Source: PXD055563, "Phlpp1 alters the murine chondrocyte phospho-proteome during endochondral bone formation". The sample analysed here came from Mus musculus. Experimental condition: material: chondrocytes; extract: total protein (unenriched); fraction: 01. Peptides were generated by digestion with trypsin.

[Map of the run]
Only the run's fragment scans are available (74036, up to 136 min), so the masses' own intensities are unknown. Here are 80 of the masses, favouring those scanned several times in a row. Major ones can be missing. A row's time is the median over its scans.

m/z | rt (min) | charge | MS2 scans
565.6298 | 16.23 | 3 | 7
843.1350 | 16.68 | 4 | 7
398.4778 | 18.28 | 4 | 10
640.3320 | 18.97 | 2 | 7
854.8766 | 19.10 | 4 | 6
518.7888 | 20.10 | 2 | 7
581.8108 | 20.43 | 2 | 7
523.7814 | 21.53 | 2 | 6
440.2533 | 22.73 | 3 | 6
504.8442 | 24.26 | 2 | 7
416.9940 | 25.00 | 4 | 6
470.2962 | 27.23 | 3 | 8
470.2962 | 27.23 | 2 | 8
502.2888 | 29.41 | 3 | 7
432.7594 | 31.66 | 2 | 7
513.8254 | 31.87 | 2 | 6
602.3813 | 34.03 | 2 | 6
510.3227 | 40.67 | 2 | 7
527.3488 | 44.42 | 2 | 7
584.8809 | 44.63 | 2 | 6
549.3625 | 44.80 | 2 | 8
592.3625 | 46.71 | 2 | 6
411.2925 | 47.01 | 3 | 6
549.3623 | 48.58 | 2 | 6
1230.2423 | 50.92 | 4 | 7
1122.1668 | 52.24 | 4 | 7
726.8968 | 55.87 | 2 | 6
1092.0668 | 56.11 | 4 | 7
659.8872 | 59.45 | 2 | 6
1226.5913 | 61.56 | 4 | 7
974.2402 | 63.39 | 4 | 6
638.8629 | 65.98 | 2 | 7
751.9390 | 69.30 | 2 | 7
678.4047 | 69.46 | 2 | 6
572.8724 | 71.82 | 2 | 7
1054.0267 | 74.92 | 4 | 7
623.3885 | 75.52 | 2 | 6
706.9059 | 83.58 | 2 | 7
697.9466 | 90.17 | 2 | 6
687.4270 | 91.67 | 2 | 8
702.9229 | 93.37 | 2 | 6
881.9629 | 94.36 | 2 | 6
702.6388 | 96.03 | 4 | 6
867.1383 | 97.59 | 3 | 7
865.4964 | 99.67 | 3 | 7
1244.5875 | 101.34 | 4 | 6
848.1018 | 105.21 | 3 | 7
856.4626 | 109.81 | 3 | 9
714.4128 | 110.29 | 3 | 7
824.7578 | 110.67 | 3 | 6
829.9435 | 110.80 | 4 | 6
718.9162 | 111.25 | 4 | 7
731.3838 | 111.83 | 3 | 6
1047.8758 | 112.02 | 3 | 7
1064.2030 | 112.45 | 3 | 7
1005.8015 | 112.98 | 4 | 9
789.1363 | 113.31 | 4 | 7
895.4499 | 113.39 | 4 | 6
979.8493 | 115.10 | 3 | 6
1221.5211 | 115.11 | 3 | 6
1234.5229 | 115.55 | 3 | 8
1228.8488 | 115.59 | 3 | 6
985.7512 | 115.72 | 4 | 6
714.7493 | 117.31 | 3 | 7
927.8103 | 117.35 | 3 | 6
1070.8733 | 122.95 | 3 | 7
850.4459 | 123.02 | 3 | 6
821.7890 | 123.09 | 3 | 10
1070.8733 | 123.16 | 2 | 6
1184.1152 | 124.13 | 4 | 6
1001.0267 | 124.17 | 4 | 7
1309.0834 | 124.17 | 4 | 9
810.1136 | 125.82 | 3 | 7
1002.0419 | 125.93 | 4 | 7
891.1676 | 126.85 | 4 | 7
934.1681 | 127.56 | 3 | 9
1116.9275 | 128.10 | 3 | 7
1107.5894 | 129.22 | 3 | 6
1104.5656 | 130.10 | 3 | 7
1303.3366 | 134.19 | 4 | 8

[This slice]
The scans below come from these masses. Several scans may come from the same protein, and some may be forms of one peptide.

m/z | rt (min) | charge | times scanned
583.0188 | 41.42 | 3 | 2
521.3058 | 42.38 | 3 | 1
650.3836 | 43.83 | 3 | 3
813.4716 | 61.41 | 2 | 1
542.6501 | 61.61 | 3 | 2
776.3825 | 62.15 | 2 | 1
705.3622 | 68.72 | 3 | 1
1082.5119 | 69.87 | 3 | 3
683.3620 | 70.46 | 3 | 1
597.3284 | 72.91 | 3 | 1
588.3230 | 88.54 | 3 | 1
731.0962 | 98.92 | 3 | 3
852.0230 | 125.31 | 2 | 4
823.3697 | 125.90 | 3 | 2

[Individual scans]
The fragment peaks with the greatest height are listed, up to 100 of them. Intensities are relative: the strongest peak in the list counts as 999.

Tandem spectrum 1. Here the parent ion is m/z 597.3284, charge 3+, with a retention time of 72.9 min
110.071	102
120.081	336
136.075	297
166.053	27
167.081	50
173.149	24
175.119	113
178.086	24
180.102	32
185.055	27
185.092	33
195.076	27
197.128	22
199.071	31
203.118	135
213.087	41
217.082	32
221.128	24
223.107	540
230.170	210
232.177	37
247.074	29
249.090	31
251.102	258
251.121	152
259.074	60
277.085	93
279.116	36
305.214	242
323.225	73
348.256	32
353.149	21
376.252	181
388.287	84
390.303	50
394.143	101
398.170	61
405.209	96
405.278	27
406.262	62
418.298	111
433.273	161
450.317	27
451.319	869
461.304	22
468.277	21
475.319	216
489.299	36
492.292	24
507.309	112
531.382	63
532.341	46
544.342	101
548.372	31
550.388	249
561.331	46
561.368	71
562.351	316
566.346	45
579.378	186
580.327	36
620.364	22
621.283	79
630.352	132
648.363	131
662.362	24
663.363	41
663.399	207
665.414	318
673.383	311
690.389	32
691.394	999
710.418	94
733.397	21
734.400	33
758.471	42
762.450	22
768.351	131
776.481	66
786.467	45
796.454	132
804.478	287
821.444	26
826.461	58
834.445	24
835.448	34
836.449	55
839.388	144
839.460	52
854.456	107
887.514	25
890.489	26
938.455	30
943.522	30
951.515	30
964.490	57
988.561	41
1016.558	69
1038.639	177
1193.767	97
Rank 1: (tmtpro)-AVSEIM(ox)EMQK(tmtpro), confident
Ions assigned: [(305.214, "cleaved tag"), (348.256, "a1"), (376.252, "b1"), (451.319, "y1"), (475.319, "b2"), (544.342, "b3-H2O"), (561.368, "y2-H2O"), (562.351, "b3"), (579.378, "y2"), (663.399, "a4"), (673.383, "b4-H2O"), (691.394, "b4"), (710.418, "y3"), (776.481, "a5"), (786.467, "b5-H2O"), (804.478, "b5"), (821.444, "y4-H2O"), (839.460, "y4"), (887.514, "b6-CH4SO"), (951.515, "b6"), (1016.558, "b7-CH4SO")]

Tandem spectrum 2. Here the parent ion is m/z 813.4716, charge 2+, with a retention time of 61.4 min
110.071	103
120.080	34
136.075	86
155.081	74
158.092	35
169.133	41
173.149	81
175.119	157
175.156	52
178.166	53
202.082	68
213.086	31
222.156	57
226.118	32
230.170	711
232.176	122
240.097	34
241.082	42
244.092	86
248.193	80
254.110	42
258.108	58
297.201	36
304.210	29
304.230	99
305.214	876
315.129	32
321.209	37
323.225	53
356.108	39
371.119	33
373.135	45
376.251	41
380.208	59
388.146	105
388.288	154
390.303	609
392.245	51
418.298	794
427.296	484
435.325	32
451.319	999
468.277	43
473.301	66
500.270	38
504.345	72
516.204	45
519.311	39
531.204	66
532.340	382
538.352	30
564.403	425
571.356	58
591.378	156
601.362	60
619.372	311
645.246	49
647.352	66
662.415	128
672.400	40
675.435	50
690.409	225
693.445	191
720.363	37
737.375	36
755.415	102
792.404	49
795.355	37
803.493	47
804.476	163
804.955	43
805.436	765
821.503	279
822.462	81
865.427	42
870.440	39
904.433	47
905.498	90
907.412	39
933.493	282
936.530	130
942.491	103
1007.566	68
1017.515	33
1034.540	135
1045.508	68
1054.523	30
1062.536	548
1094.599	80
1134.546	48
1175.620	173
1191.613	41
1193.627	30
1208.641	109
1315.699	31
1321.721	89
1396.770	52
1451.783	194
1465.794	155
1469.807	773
Rank 1: (tmtpro)-INSADQEIK(tmtpro), confident
Ions assigned: [(202.082, "int(NS)"), (240.097, "int(QE-H2O)"), (244.092, "int(DQ)"), (258.108, "int(QE)"), (305.214, "cleaved tag"), (315.129, "int(ADQ)"), (373.135, "int(DQE)"), (388.146, "int(NSAD)"), (390.303, "a1"), (418.298, "b1"), (451.319, "y1"), (504.345, "a2"), (532.340, "b2"), (564.403, "y2"), (591.378, "a3"), (601.362, "b3-H2O"), (619.372, "b3"), (662.415, "a4"), (672.400, "b4-H2O"), (675.435, "y3-H2O"), (690.409, "b4"), (693.445, "y3"), (803.493, "y4-H2O"), (804.955, "p-NH3 2+"), (805.436, "b5"), (821.503, "y4"), (905.498, "a6"), (933.493, "b6"), (936.530, "y5"), (1007.566, "y6"), (1034.540, "a7"), (1045.508, "b7-NH3"), (1062.536, "b7"), (1094.599, "y7"), (1175.620, "b8"), (1191.613, "y8-NH3"), (1208.641, "y8")]

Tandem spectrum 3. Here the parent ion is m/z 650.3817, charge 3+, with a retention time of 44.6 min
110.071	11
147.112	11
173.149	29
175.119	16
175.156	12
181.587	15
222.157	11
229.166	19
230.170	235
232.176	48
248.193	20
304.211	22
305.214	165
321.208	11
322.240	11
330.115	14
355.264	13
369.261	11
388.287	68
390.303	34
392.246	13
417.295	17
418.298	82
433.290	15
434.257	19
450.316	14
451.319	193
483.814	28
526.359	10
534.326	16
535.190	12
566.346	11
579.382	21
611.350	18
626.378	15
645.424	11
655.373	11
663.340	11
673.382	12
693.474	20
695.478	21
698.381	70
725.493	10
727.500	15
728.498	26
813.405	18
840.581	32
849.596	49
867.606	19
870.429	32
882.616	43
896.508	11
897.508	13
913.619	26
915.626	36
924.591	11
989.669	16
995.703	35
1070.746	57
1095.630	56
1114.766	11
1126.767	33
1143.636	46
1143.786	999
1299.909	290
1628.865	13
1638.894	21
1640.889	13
Rank 1: (tmtpro)-K(tmtpro)QTIGN(deam)SC(cam)K(tmtpro), fairly confident
Ions assigned: [(305.214, "cleaved tag"), (369.261, "b1 2+"), (433.290, "b2 2+"), (451.319, "y1"), (483.814, "b3 2+"), (611.350, "y2"), (626.378, "b6 2+"), (698.381, "y3"), (813.405, "y4"), (870.429, "y5")]

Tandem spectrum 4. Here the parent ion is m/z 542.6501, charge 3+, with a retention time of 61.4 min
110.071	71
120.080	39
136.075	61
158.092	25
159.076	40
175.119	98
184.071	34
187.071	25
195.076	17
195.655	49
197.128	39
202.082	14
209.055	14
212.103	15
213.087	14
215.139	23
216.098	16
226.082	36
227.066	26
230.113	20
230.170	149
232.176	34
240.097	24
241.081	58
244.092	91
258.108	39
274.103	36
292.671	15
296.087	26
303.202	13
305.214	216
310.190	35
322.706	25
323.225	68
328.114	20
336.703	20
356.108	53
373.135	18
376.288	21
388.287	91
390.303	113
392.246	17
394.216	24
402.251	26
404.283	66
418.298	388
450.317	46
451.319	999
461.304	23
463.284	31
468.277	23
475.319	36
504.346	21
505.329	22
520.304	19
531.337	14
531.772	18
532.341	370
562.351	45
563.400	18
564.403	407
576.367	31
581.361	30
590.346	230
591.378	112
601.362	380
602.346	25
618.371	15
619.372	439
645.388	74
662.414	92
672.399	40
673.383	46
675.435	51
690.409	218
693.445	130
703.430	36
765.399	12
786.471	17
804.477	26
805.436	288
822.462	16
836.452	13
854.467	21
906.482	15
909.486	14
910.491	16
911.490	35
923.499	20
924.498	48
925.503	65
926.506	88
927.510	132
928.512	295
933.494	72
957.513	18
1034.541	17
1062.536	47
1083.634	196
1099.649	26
Same neutral mass as scan 2, in a different charge state and at about the same time. Recurring here: scan 2's b3, b4, b5, b6, b7, y1, y2 and y3.
Rank 1: (tmtpro)-INSADQEIK(tmtpro), confident
Ions assigned: [(159.076, "int(SA)"), (184.071, "int(NS-H2O)"), (187.071, "int(AD)"), (202.082, "int(NS)"), (216.098, "int(DQ-CO)"), (230.113, "int(QE-CO)"), (240.097, "int(QE-H2O)"), (244.092, "int(DQ)"), (258.108, "int(QE)"), (274.103, "int(SAD)"), (305.214, "cleaved tag"), (373.135, "int(DQE)"), (390.303, "a1"), (402.251, "y4-H2O 2+"), (418.298, "b1"), (451.319, "y1"), (504.346, "a2"), (532.341, "b2"), (564.403, "y2"), (591.378, "a3"), (601.362, "b3-H2O"), (602.346, "b3-NH3"), (619.372, "b3"), (662.414, "a4"), (672.399, "b4-H2O"), (673.383, "b4-NH3"), (675.435, "y3-H2O"), (690.409, "b4"), (693.445, "y3"), (804.477, "y4-NH3"), (805.436, "b5"), (933.494, "b6"), (1034.541, "a7"), (1062.536, "b7")]

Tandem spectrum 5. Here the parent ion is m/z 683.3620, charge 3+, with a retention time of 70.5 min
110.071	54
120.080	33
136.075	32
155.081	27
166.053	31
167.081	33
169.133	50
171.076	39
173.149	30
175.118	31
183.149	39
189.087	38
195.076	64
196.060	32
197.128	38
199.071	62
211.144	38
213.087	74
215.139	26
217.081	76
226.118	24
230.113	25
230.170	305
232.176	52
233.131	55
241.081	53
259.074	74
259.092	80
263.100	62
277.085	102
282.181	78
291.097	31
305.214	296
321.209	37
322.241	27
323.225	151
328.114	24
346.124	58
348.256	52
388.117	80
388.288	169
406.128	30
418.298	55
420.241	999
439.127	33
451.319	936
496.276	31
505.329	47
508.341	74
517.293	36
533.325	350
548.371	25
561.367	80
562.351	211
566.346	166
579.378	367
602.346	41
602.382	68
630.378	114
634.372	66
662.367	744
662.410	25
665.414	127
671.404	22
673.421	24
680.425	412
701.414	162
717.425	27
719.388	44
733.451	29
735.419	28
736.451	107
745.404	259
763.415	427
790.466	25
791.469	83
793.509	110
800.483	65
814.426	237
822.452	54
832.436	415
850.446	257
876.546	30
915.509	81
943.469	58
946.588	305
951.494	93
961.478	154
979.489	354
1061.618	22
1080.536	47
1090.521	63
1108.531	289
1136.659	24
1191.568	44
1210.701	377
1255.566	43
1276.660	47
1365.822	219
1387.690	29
Rank 1: (tmtpro)-DIETSEEM(ox)LTQK(tmtpro), confident
Ions assigned: [(171.076, "int(TS-H2O)"), (189.087, "int(TS)"), (197.128, "int(LT-H2O)"), (199.071, "int(SE-H2O)"), (215.139, "int(LT)"), (217.081, "int(SE)"), (230.113, "int(TQ)"), (241.081, "int(EE-H2O)"), (259.074, "int(EM(ox)-H2O)"), (259.092, "int(EE)"), (277.085, "int(EM(ox))"), (305.214, "cleaved tag"), (328.114, "int(SEE-H2O)"), (346.124, "int(SEE)"), (388.117, "int(EEM(ox)-H2O)"), (406.128, "int(EEM(ox))"), (420.241, "b1"), (451.319, "y1"), (505.329, "a2"), (533.325, "b2"), (561.367, "y2-H2O"), (562.351, "y2-NH3"), (579.378, "y2"), (634.372, "a3"), (662.367, "b3"), (662.410, "y3-H2O"), (680.425, "y3"), (735.419, "a4"), (745.404, "b4-H2O"), (763.415, "b4"), (793.509, "y4"), (822.452, "a5"), (832.436, "b5-H2O"), (850.446, "b5"), (876.546, "y5-CH4SO"), (951.494, "a6"), (961.478, "b6-H2O"), (979.489, "b6"), (1080.536, "a7"), (1090.521, "b7-H2O"), (1108.531, "b7"), (1191.568, "b8-CH4SO"), (1255.566, "b8")]

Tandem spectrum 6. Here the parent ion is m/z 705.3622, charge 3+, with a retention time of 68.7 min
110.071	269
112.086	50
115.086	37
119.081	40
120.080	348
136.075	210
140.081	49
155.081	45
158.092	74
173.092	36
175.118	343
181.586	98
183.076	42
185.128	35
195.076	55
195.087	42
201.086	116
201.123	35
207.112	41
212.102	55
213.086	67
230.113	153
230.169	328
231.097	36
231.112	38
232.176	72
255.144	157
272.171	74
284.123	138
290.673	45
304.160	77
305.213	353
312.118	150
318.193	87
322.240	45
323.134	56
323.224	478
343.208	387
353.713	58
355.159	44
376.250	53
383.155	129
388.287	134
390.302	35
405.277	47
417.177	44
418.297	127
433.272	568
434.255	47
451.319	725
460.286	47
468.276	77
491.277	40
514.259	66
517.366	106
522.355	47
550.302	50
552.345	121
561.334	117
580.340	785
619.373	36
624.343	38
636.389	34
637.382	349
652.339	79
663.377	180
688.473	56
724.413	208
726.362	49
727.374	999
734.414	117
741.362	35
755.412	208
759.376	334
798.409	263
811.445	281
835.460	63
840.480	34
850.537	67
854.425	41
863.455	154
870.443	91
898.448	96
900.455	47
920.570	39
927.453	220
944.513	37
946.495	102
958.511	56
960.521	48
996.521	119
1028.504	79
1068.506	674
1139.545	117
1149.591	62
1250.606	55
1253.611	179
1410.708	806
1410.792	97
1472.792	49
Rank 1: (tmtpro)-QFM(ox)AETQFSSGEK(tmtpro), confident
Ions assigned: [(120.080, "immonium F"), (305.213, "cleaved tag"), (405.277, "a1"), (433.272, "b1"), (451.319, "y1"), (552.345, "a2"), (580.340, "b2"), (619.373, "y3-H2O"), (637.382, "y3"), (663.377, "b3-CH4SO"), (724.413, "y4"), (727.374, "b3"), (734.414, "b4-CH4SO"), (798.409, "b4"), (811.445, "y5"), (863.455, "b5-CH4SO"), (927.453, "b5"), (958.511, "y6"), (1028.504, "b6")]

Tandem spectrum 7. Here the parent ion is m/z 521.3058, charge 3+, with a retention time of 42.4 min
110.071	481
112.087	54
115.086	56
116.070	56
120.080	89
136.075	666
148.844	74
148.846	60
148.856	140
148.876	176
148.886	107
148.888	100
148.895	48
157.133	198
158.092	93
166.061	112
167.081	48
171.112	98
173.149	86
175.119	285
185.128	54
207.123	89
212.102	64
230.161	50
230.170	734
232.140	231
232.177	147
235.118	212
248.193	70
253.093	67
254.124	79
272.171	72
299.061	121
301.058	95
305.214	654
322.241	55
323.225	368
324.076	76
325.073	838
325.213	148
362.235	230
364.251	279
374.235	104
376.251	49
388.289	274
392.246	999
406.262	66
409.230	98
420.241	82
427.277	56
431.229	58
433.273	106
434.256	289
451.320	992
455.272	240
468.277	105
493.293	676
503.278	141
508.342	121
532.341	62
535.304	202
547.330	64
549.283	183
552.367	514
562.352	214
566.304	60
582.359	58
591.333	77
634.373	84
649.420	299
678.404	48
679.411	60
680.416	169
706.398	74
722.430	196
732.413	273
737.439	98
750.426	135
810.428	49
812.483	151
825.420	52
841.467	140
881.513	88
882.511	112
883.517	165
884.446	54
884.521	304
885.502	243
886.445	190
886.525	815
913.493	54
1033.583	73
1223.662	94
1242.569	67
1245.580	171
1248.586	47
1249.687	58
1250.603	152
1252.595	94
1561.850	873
Rank 1: ALNRPPTYPTK(tmtpro), confident
Ions assigned: [(112.087, "immonium R-NH3"), (136.075, "immonium Y"), (157.133, "a2"), (185.128, "b2"), (305.214, "cleaved tag"), (325.213, "y3 2+"), (427.277, "a4"), (451.320, "y1"), (455.272, "b4"), (552.367, "y2"), (649.420, "y3"), (722.430, "a7"), (732.413, "b7-H2O"), (750.426, "b7"), (812.483, "y4"), (913.493, "b8")]

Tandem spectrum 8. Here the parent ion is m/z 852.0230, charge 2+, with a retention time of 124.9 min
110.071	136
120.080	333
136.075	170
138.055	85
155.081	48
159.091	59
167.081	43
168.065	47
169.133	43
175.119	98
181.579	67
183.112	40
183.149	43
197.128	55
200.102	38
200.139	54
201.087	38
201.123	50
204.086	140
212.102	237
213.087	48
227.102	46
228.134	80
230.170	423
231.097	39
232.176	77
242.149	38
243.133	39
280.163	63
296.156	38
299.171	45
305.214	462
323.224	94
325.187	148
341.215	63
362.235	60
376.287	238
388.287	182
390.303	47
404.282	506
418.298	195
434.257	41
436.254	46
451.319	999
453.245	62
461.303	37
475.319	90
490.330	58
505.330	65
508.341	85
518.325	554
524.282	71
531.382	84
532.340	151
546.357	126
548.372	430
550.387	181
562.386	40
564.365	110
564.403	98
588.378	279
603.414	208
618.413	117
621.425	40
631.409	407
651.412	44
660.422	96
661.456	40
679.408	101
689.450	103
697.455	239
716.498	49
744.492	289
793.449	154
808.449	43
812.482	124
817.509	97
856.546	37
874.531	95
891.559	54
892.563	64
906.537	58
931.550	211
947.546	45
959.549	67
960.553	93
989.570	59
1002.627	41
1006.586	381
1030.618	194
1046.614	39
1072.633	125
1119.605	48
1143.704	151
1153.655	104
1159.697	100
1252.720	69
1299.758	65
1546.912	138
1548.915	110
Rank 1: (tmtpro)-VNILFDFVK(tmtpro), confident
Ions assigned: [(120.080, "immonium F"), (200.139, "int(NI-CO)"), (228.134, "int(NI)"), (305.214, "cleaved tag"), (341.215, "int(NIL)"), (376.287, "a1"), (404.282, "b1"), (451.319, "y1"), (490.330, "a2"), (518.325, "b2"), (550.387, "y2"), (603.414, "a3"), (631.409, "b3"), (697.455, "y3"), (716.498, "a4"), (744.492, "b4"), (812.482, "y4"), (874.531, "b5-NH3"), (891.559, "b5"), (959.549, "y5"), (1006.586, "b6"), (1072.633, "y6"), (1153.655, "b7"), (1252.720, "b8"), (1299.758, "y8")]

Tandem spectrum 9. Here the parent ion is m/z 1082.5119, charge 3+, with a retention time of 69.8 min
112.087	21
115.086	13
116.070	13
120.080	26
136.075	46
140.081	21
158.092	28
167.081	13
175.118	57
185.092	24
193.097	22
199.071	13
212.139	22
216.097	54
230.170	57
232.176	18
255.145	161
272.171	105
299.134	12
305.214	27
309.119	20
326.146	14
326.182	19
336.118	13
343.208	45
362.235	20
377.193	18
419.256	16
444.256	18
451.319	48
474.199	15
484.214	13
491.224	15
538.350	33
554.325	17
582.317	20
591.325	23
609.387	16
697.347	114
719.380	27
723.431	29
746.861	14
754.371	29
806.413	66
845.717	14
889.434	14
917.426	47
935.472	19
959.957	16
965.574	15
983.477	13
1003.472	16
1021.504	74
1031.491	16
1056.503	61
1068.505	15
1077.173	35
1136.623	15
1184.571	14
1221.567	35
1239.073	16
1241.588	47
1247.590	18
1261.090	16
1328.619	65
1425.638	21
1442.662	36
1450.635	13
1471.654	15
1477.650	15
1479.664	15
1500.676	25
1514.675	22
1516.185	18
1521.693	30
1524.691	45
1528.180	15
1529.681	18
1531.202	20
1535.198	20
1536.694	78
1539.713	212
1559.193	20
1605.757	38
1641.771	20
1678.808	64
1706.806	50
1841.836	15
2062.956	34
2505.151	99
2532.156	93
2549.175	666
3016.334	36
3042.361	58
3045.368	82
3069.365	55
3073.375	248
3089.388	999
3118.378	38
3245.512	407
Rank 1: (tmtpro)-GGYDGYRPSFSNTPNSGYSQSQFTAPR, confident
Ions assigned: [(112.087, "immonium R-NH3"), (120.080, "immonium F"), (136.075, "immonium Y"), (158.092, "y1-NH3"), (167.081, "int(PS-H2O)"), (175.118, "y1"), (185.092, "int(PS)"), (216.097, "int(NT)"), (255.145, "y2-NH3"), (272.171, "y2"), (299.134, "int(PNS)"), (305.214, "cleaved tag"), (326.182, "y3-NH3"), (336.118, "int(GYD)"), (343.208, "y3"), (362.235, "b1"), (377.193, "int(GYR)"), (419.256, "b2"), (444.256, "y4"), (491.224, "int(QSQF)"), (554.325, "a3"), (582.317, "b3"), (591.325, "y5"), (697.347, "b4"), (719.380, "y6"), (754.371, "b5"), (806.413, "y7"), (889.434, "a6"), (917.426, "b6"), (1021.504, "y9"), (1056.503, "b7-NH3"), (1184.571, "y10"), (1241.588, "y11"), (1328.619, "y12"), (1425.638, "y13-NH3"), (1442.662, "y13"), (1521.693, "y14-H2O"), (1539.713, "y14"), (1605.757, "b12"), (1678.808, "a13"), (1706.806, "b13"), (1841.836, "y17"), (2532.156, "y23-NH3"), (2549.175, "y23"), (3245.512, "p")]

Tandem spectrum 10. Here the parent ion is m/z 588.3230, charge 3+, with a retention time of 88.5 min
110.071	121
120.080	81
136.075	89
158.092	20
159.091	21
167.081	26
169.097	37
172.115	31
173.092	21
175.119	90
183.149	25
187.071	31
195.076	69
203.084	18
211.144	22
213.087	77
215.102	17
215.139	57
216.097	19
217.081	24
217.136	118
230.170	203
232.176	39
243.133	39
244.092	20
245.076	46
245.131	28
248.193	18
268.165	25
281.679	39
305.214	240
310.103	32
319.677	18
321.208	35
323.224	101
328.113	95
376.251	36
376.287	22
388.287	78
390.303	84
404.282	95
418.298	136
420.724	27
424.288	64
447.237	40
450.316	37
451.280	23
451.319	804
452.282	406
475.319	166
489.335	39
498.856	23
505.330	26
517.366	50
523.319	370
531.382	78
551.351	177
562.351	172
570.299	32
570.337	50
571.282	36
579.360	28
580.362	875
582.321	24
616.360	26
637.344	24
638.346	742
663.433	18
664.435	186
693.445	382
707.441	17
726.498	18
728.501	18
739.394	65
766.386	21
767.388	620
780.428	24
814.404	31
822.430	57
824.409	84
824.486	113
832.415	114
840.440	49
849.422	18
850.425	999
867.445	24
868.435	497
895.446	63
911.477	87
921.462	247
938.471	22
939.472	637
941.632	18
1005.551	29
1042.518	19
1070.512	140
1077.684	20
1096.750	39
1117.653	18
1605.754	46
Rank 1: (tmtpro)-FADETAMLEK(tmtpro), confident
Ions assigned: [(120.080, "immonium F"), (173.092, "int(TA)"), (187.071, "int(AD)"), (203.084, "int(AM)"), (215.139, "int(LE-CO)"), (217.081, "int(DE-CO)"), (217.136, "int(ML-CO)"), (243.133, "int(LE)"), (245.076, "int(DE)"), (245.131, "int(ML)"), (281.679, "y2-H2O 2+"), (305.214, "cleaved tag"), (424.288, "a1"), (451.319, "y1"), (452.282, "b1"), (523.319, "b2"), (562.351, "y2-H2O"), (580.362, "y2"), (582.321, "p-H2O 3+"), (638.346, "b3"), (693.445, "y3"), (739.394, "a4"), (767.388, "b4"), (824.486, "y4"), (840.440, "a5"), (850.425, "b5-H2O"), (868.435, "b5"), (911.477, "a6"), (921.462, "b6-H2O"), (939.472, "b6"), (1042.518, "a7"), (1070.512, "b7")]

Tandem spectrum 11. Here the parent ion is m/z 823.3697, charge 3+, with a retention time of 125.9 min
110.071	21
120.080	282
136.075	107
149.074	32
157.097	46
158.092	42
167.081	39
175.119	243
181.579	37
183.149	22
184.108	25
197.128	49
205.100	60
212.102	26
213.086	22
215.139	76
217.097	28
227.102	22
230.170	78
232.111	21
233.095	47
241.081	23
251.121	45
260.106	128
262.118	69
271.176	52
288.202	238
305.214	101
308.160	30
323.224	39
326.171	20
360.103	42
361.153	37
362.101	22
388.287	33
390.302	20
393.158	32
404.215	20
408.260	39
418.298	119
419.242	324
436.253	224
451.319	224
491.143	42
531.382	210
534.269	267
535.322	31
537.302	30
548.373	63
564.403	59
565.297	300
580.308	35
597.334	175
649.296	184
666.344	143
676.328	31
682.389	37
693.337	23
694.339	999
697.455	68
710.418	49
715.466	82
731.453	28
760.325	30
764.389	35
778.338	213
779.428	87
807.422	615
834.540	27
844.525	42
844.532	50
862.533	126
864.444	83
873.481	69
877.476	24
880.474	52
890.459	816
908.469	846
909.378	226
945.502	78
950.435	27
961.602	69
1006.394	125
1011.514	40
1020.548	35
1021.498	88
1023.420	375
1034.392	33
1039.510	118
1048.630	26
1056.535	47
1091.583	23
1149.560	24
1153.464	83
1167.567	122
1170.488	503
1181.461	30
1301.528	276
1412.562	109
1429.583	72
Rank 1: (tmtpro)-MEELTMQMFNMEDDMLR, confident
Ions assigned: [(120.080, "immonium F"), (158.092, "y1-NH3"), (175.119, "y1"), (197.128, "int(LT-H2O)"), (205.100, "int(TM-CO)"), (215.139, "int(LT)"), (232.111, "int(MQ-CO)"), (233.095, "int(TM)"), (260.106, "int(MQ)"), (262.118, "int(FN)"), (271.176, "y2-NH3"), (288.202, "y2"), (305.214, "cleaved tag"), (360.103, "int(EDD)"), (361.153, "int(TMQ)"), (362.101, "int(DDM)"), (393.158, "int(MFN)"), (408.260, "a1"), (419.242, "y3"), (436.253, "b1"), (491.143, "int(MEDD)"), (534.269, "y4"), (537.302, "a2"), (565.297, "b2"), (649.296, "y5"), (666.344, "a3"), (676.328, "b3-H2O"), (694.339, "b3"), (760.325, "y6-H2O"), (778.338, "y6"), (779.428, "a4"), (807.422, "b4"), (880.474, "a5"), (890.459, "b5-H2O"), (908.469, "b5"), (909.378, "y7"), (1006.394, "y8-NH3"), (1011.514, "a6"), (1021.498, "b6-H2O"), (1023.420, "y8"), (1039.510, "b6"), (1149.560, "b7-H2O"), (1153.464, "y9-NH3"), (1167.567, "b7"), (1170.488, "y9"), (1301.528, "y10"), (1412.562, "y11-NH3"), (1429.583, "y11")]

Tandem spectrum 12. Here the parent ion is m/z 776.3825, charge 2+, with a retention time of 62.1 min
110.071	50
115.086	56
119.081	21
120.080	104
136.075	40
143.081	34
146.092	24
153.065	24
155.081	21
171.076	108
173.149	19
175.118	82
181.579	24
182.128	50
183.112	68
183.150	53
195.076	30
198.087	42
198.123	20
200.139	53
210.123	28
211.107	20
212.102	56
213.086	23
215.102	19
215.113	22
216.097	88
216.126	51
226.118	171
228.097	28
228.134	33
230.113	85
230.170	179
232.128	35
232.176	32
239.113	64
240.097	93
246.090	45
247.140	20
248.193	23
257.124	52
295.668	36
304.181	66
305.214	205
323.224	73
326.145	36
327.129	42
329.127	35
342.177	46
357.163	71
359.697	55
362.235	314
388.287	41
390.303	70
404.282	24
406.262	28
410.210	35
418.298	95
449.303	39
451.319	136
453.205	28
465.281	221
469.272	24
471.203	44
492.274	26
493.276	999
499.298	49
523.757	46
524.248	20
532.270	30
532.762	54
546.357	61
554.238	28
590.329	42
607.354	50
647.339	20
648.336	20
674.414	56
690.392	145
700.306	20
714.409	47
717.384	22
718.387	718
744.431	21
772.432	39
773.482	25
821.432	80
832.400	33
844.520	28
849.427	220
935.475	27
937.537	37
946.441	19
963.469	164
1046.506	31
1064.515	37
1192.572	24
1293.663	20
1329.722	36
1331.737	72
Rank 1: (tmtpro)-GMPQMNTQQVN, confident
Ions assigned: [(215.102, "y2-NH3"), (232.128, "y2"), (305.214, "cleaved tag"), (342.177, "y3-H2O"), (362.235, "b1"), (465.281, "a2"), (471.203, "int(PQMN)"), (493.276, "b2"), (590.329, "b3"), (690.392, "a4"), (700.306, "int(PQMNTQ)"), (718.387, "b4"), (821.432, "a5"), (832.400, "b5-NH3"), (849.427, "b5"), (935.475, "a6"), (946.441, "b6-NH3"), (963.469, "b6"), (1046.506, "b7-H2O"), (1064.515, "b7"), (1192.572, "b8")]

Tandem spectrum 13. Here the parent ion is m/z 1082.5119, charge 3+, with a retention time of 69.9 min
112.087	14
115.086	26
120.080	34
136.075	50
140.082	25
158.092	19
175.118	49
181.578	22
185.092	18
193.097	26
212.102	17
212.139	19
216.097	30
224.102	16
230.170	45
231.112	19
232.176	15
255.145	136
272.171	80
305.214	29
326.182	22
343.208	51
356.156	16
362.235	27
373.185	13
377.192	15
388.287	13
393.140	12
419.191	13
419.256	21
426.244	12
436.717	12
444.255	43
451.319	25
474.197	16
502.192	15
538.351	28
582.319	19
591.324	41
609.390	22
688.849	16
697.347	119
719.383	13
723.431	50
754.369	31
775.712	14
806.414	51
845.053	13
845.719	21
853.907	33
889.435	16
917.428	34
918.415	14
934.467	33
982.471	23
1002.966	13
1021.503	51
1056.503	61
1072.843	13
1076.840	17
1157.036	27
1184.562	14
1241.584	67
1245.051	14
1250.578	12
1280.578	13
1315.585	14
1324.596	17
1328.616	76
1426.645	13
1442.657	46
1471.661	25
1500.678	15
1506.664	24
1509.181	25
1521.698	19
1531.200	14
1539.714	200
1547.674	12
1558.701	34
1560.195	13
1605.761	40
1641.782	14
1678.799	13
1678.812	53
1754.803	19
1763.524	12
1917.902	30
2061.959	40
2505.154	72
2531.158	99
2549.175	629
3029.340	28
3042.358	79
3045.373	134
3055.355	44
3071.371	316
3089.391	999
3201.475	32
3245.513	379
Same precursor as scan 9 and at about the same time. Shared peaks include that scan's y7, y9, y10, y11, y12, y13, y14 and y23.
Rank 1: (tmtpro)-GGYDGYRPSFSNTPNSGYSQSQFTAPR, confident
Ions assigned: [(112.087, "immonium R-NH3"), (120.080, "immonium F"), (136.075, "immonium Y"), (158.092, "y1-NH3"), (175.118, "y1"), (185.092, "int(PS)"), (212.102, "int(PN)"), (216.097, "int(NT)"), (255.145, "y2-NH3"), (272.171, "y2"), (305.214, "cleaved tag"), (326.182, "y3-NH3"), (343.208, "y3"), (356.156, "int(PNSG)"), (362.235, "b1"), (377.192, "int(GYR)"), (393.140, "int(GYDG)"), (419.191, "int(PSFS)"), (419.256, "b2"), (426.244, "y4-H2O"), (444.255, "y4"), (582.319, "b3"), (591.324, "y5"), (697.347, "b4"), (719.383, "y6"), (754.369, "b5"), (806.414, "y7"), (853.907, "b13 2+"), (889.435, "a6"), (917.428, "b6"), (934.467, "y8"), (1002.966, "b16 2+"), (1021.503, "y9"), (1056.503, "b7-NH3"), (1076.840, "p-NH3 3+"), (1184.562, "y10"), (1241.584, "y11"), (1328.616, "y12"), (1442.657, "y13"), (1521.698, "y14-H2O"), (1539.714, "y14"), (1605.761, "b12"), (1754.803, "y16"), (1917.902, "b15"), (2061.959, "b17"), (2531.158, "y23-H2O"), (2549.175, "y23"), (3245.513, "p")]

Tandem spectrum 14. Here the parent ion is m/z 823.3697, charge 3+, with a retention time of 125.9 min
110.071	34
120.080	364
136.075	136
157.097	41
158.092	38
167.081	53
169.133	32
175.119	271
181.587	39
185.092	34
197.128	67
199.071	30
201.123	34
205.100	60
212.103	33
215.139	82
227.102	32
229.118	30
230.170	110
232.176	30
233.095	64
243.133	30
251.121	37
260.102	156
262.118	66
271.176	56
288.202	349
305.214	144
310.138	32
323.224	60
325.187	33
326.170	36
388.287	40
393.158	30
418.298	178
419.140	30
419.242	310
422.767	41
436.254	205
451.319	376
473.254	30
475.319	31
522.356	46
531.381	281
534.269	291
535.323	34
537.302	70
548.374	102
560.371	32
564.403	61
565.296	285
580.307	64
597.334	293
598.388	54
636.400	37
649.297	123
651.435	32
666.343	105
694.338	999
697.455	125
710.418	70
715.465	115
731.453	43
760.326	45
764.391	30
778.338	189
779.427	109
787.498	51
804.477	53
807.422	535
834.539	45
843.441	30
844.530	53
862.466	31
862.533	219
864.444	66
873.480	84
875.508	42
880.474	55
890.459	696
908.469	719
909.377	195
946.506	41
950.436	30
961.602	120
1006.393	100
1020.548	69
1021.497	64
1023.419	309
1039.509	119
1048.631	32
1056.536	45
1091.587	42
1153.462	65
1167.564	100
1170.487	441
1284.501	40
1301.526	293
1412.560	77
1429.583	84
The same precursor as scan 11 and at about the same time. Shared peaks include that scan's y4, y5, y6, y7, y8, y9, y10 and y11.
Rank 1: (tmtpro)-MEELTMQMFNMEDDMLR, confident
Ions assigned: [(120.080, "immonium F"), (158.092, "y1-NH3"), (175.119, "y1"), (197.128, "int(LT-H2O)"), (205.100, "int(TM-CO)"), (215.139, "int(LT)"), (233.095, "int(TM)"), (243.133, "int(EL)"), (262.118, "int(FN)"), (271.176, "y2-NH3"), (288.202, "y2"), (305.214, "cleaved tag"), (393.158, "int(MFN)"), (419.242, "y3"), (436.254, "b1"), (534.269, "y4"), (537.302, "a2"), (565.296, "b2"), (649.297, "y5"), (666.343, "a3"), (694.338, "b3"), (760.326, "y6-H2O"), (778.338, "y6"), (779.427, "a4"), (807.422, "b4"), (880.474, "a5"), (890.459, "b5-H2O"), (908.469, "b5"), (909.377, "y7"), (1006.393, "y8-NH3"), (1021.497, "b6-H2O"), (1023.419, "y8"), (1039.509, "b6"), (1153.462, "y9-NH3"), (1167.564, "b7"), (1170.487, "y9"), (1284.501, "y10-NH3"), (1301.526, "y10"), (1412.560, "y11-NH3"), (1429.583, "y11")]

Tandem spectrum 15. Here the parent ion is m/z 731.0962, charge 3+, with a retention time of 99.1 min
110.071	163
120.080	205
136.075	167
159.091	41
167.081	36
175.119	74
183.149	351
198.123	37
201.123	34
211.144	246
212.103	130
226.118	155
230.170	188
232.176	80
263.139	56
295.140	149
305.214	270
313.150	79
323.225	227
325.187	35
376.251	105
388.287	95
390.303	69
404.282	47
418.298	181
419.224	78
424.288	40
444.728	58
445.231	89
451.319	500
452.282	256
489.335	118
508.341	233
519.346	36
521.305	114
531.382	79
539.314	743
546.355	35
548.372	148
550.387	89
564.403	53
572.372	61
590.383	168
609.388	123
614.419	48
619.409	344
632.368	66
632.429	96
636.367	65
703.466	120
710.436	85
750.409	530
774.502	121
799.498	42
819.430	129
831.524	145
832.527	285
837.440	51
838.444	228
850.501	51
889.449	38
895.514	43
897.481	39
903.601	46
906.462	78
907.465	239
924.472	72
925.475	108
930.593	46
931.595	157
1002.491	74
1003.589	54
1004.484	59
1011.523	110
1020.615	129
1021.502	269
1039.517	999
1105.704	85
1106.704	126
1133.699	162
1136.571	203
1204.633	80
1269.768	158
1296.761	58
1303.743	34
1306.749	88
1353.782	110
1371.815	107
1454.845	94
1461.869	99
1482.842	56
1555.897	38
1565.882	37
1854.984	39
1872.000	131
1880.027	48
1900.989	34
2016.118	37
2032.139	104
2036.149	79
Rank 1: (tmtpro)-LREIFGLYGQTTGK(tmtpro), confident
Ions assigned: [(120.080, "immonium F"), (136.075, "immonium Y"), (305.214, "cleaved tag"), (390.303, "a1"), (418.298, "b1"), (451.319, "y1"), (508.341, "y2"), (609.388, "y3"), (710.436, "y4"), (799.498, "b4-NH3"), (895.514, "y6"), (1003.589, "b6-NH3"), (1020.615, "b6"), (1105.704, "a7"), (1133.699, "b7"), (1296.761, "b8"), (1353.782, "b9")]

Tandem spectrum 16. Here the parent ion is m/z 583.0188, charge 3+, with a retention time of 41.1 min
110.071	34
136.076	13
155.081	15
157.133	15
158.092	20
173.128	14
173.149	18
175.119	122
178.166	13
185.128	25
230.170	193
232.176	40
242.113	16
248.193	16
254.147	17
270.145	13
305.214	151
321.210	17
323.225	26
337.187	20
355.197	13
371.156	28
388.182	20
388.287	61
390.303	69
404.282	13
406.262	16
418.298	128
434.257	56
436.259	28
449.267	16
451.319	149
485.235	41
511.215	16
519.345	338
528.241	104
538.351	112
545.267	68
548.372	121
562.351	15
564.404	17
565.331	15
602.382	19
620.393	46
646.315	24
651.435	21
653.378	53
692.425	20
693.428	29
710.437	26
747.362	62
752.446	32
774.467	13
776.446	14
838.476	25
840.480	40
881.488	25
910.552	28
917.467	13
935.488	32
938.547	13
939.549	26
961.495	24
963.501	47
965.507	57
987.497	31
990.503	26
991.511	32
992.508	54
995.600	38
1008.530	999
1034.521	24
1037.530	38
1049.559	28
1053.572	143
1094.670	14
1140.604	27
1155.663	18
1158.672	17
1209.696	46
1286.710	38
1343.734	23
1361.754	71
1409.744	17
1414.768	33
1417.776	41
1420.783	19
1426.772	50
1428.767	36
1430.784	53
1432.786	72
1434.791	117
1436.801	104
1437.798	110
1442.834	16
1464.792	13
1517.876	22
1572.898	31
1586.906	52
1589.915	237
Rank 1: (tmtpro)-EK(tmtpro)EVDSK(tmtpro), fairly confident
Ions assigned: [(305.214, "cleaved tag"), (406.262, "a1"), (434.257, "b1"), (451.319, "y1"), (538.351, "y2"), (653.378, "y3"), (752.446, "y4"), (881.488, "y5"), (995.600, "b3"), (1094.670, "b4"), (1209.696, "b5")]

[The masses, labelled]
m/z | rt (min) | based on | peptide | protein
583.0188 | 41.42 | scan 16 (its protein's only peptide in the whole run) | (tmtpro)-EK(tmtpro)EVDSK(tmtpro) | Pacs1 (rests on one peptide)
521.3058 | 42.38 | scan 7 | ALNRPPTYPTK(tmtpro) | Eif5
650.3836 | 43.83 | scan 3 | (tmtpro)-K(tmtpro)QTIGN(deam)SC(cam)K(tmtpro) | Eif5
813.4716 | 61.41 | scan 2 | (tmtpro)-INSADQEIK(tmtpro) | Ikbip
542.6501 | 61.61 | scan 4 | (tmtpro)-INSADQEIK(tmtpro) | Ikbip
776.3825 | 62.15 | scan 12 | (tmtpro)-GMPQMNTQQVN | Caprin1
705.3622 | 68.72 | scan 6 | (tmtpro)-QFM(ox)AETQFSSGEK(tmtpro) | Caprin1
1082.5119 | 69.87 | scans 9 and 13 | (tmtpro)-GGYDGYRPSFSNTPNSGYSQSQFTAPR | Caprin1
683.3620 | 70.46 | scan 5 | (tmtpro)-DIETSEEM(ox)LTQK(tmtpro) | Ikbip
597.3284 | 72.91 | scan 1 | (tmtpro)-AVSEIM(ox)EMQK(tmtpro) | Ikbip
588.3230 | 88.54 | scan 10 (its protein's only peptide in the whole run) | (tmtpro)-FADETAMLEK(tmtpro) | Prorsd1 (rests on one peptide)
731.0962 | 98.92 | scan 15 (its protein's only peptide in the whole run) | (tmtpro)-LREIFGLYGQTTGK(tmtpro) | Sar1a (rests on one peptide)
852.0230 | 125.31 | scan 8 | (tmtpro)-VNILFDFVK(tmtpro) | Eif5
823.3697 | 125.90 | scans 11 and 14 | (tmtpro)-MEELTMQMFNMEDDMLR | Ikbip

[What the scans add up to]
- Scans 1, 2, 4, 5, 11 and 14: 4 peptides of Inhibitor of nuclear factor kappa-B kinase-interacting protein (Ikbip, Q9DBZ1). These scans cover residues 130-141, 185-193 and 294-320 of its 373 residues.
- Scans 3, 7 and 8: 3 peptides of Eukaryotic translation initiation factor 5 (Eif5, P59325). These scans cover residues 45-55, 115-123 and 238-246 of its 429 residues.
- Scans 6, 9, 12 and 13: 3 peptides of Caprin-1 (Caprin1, Q60865). These scans cover residues 296-308, 632-658 and 697-707 of its 707 residues.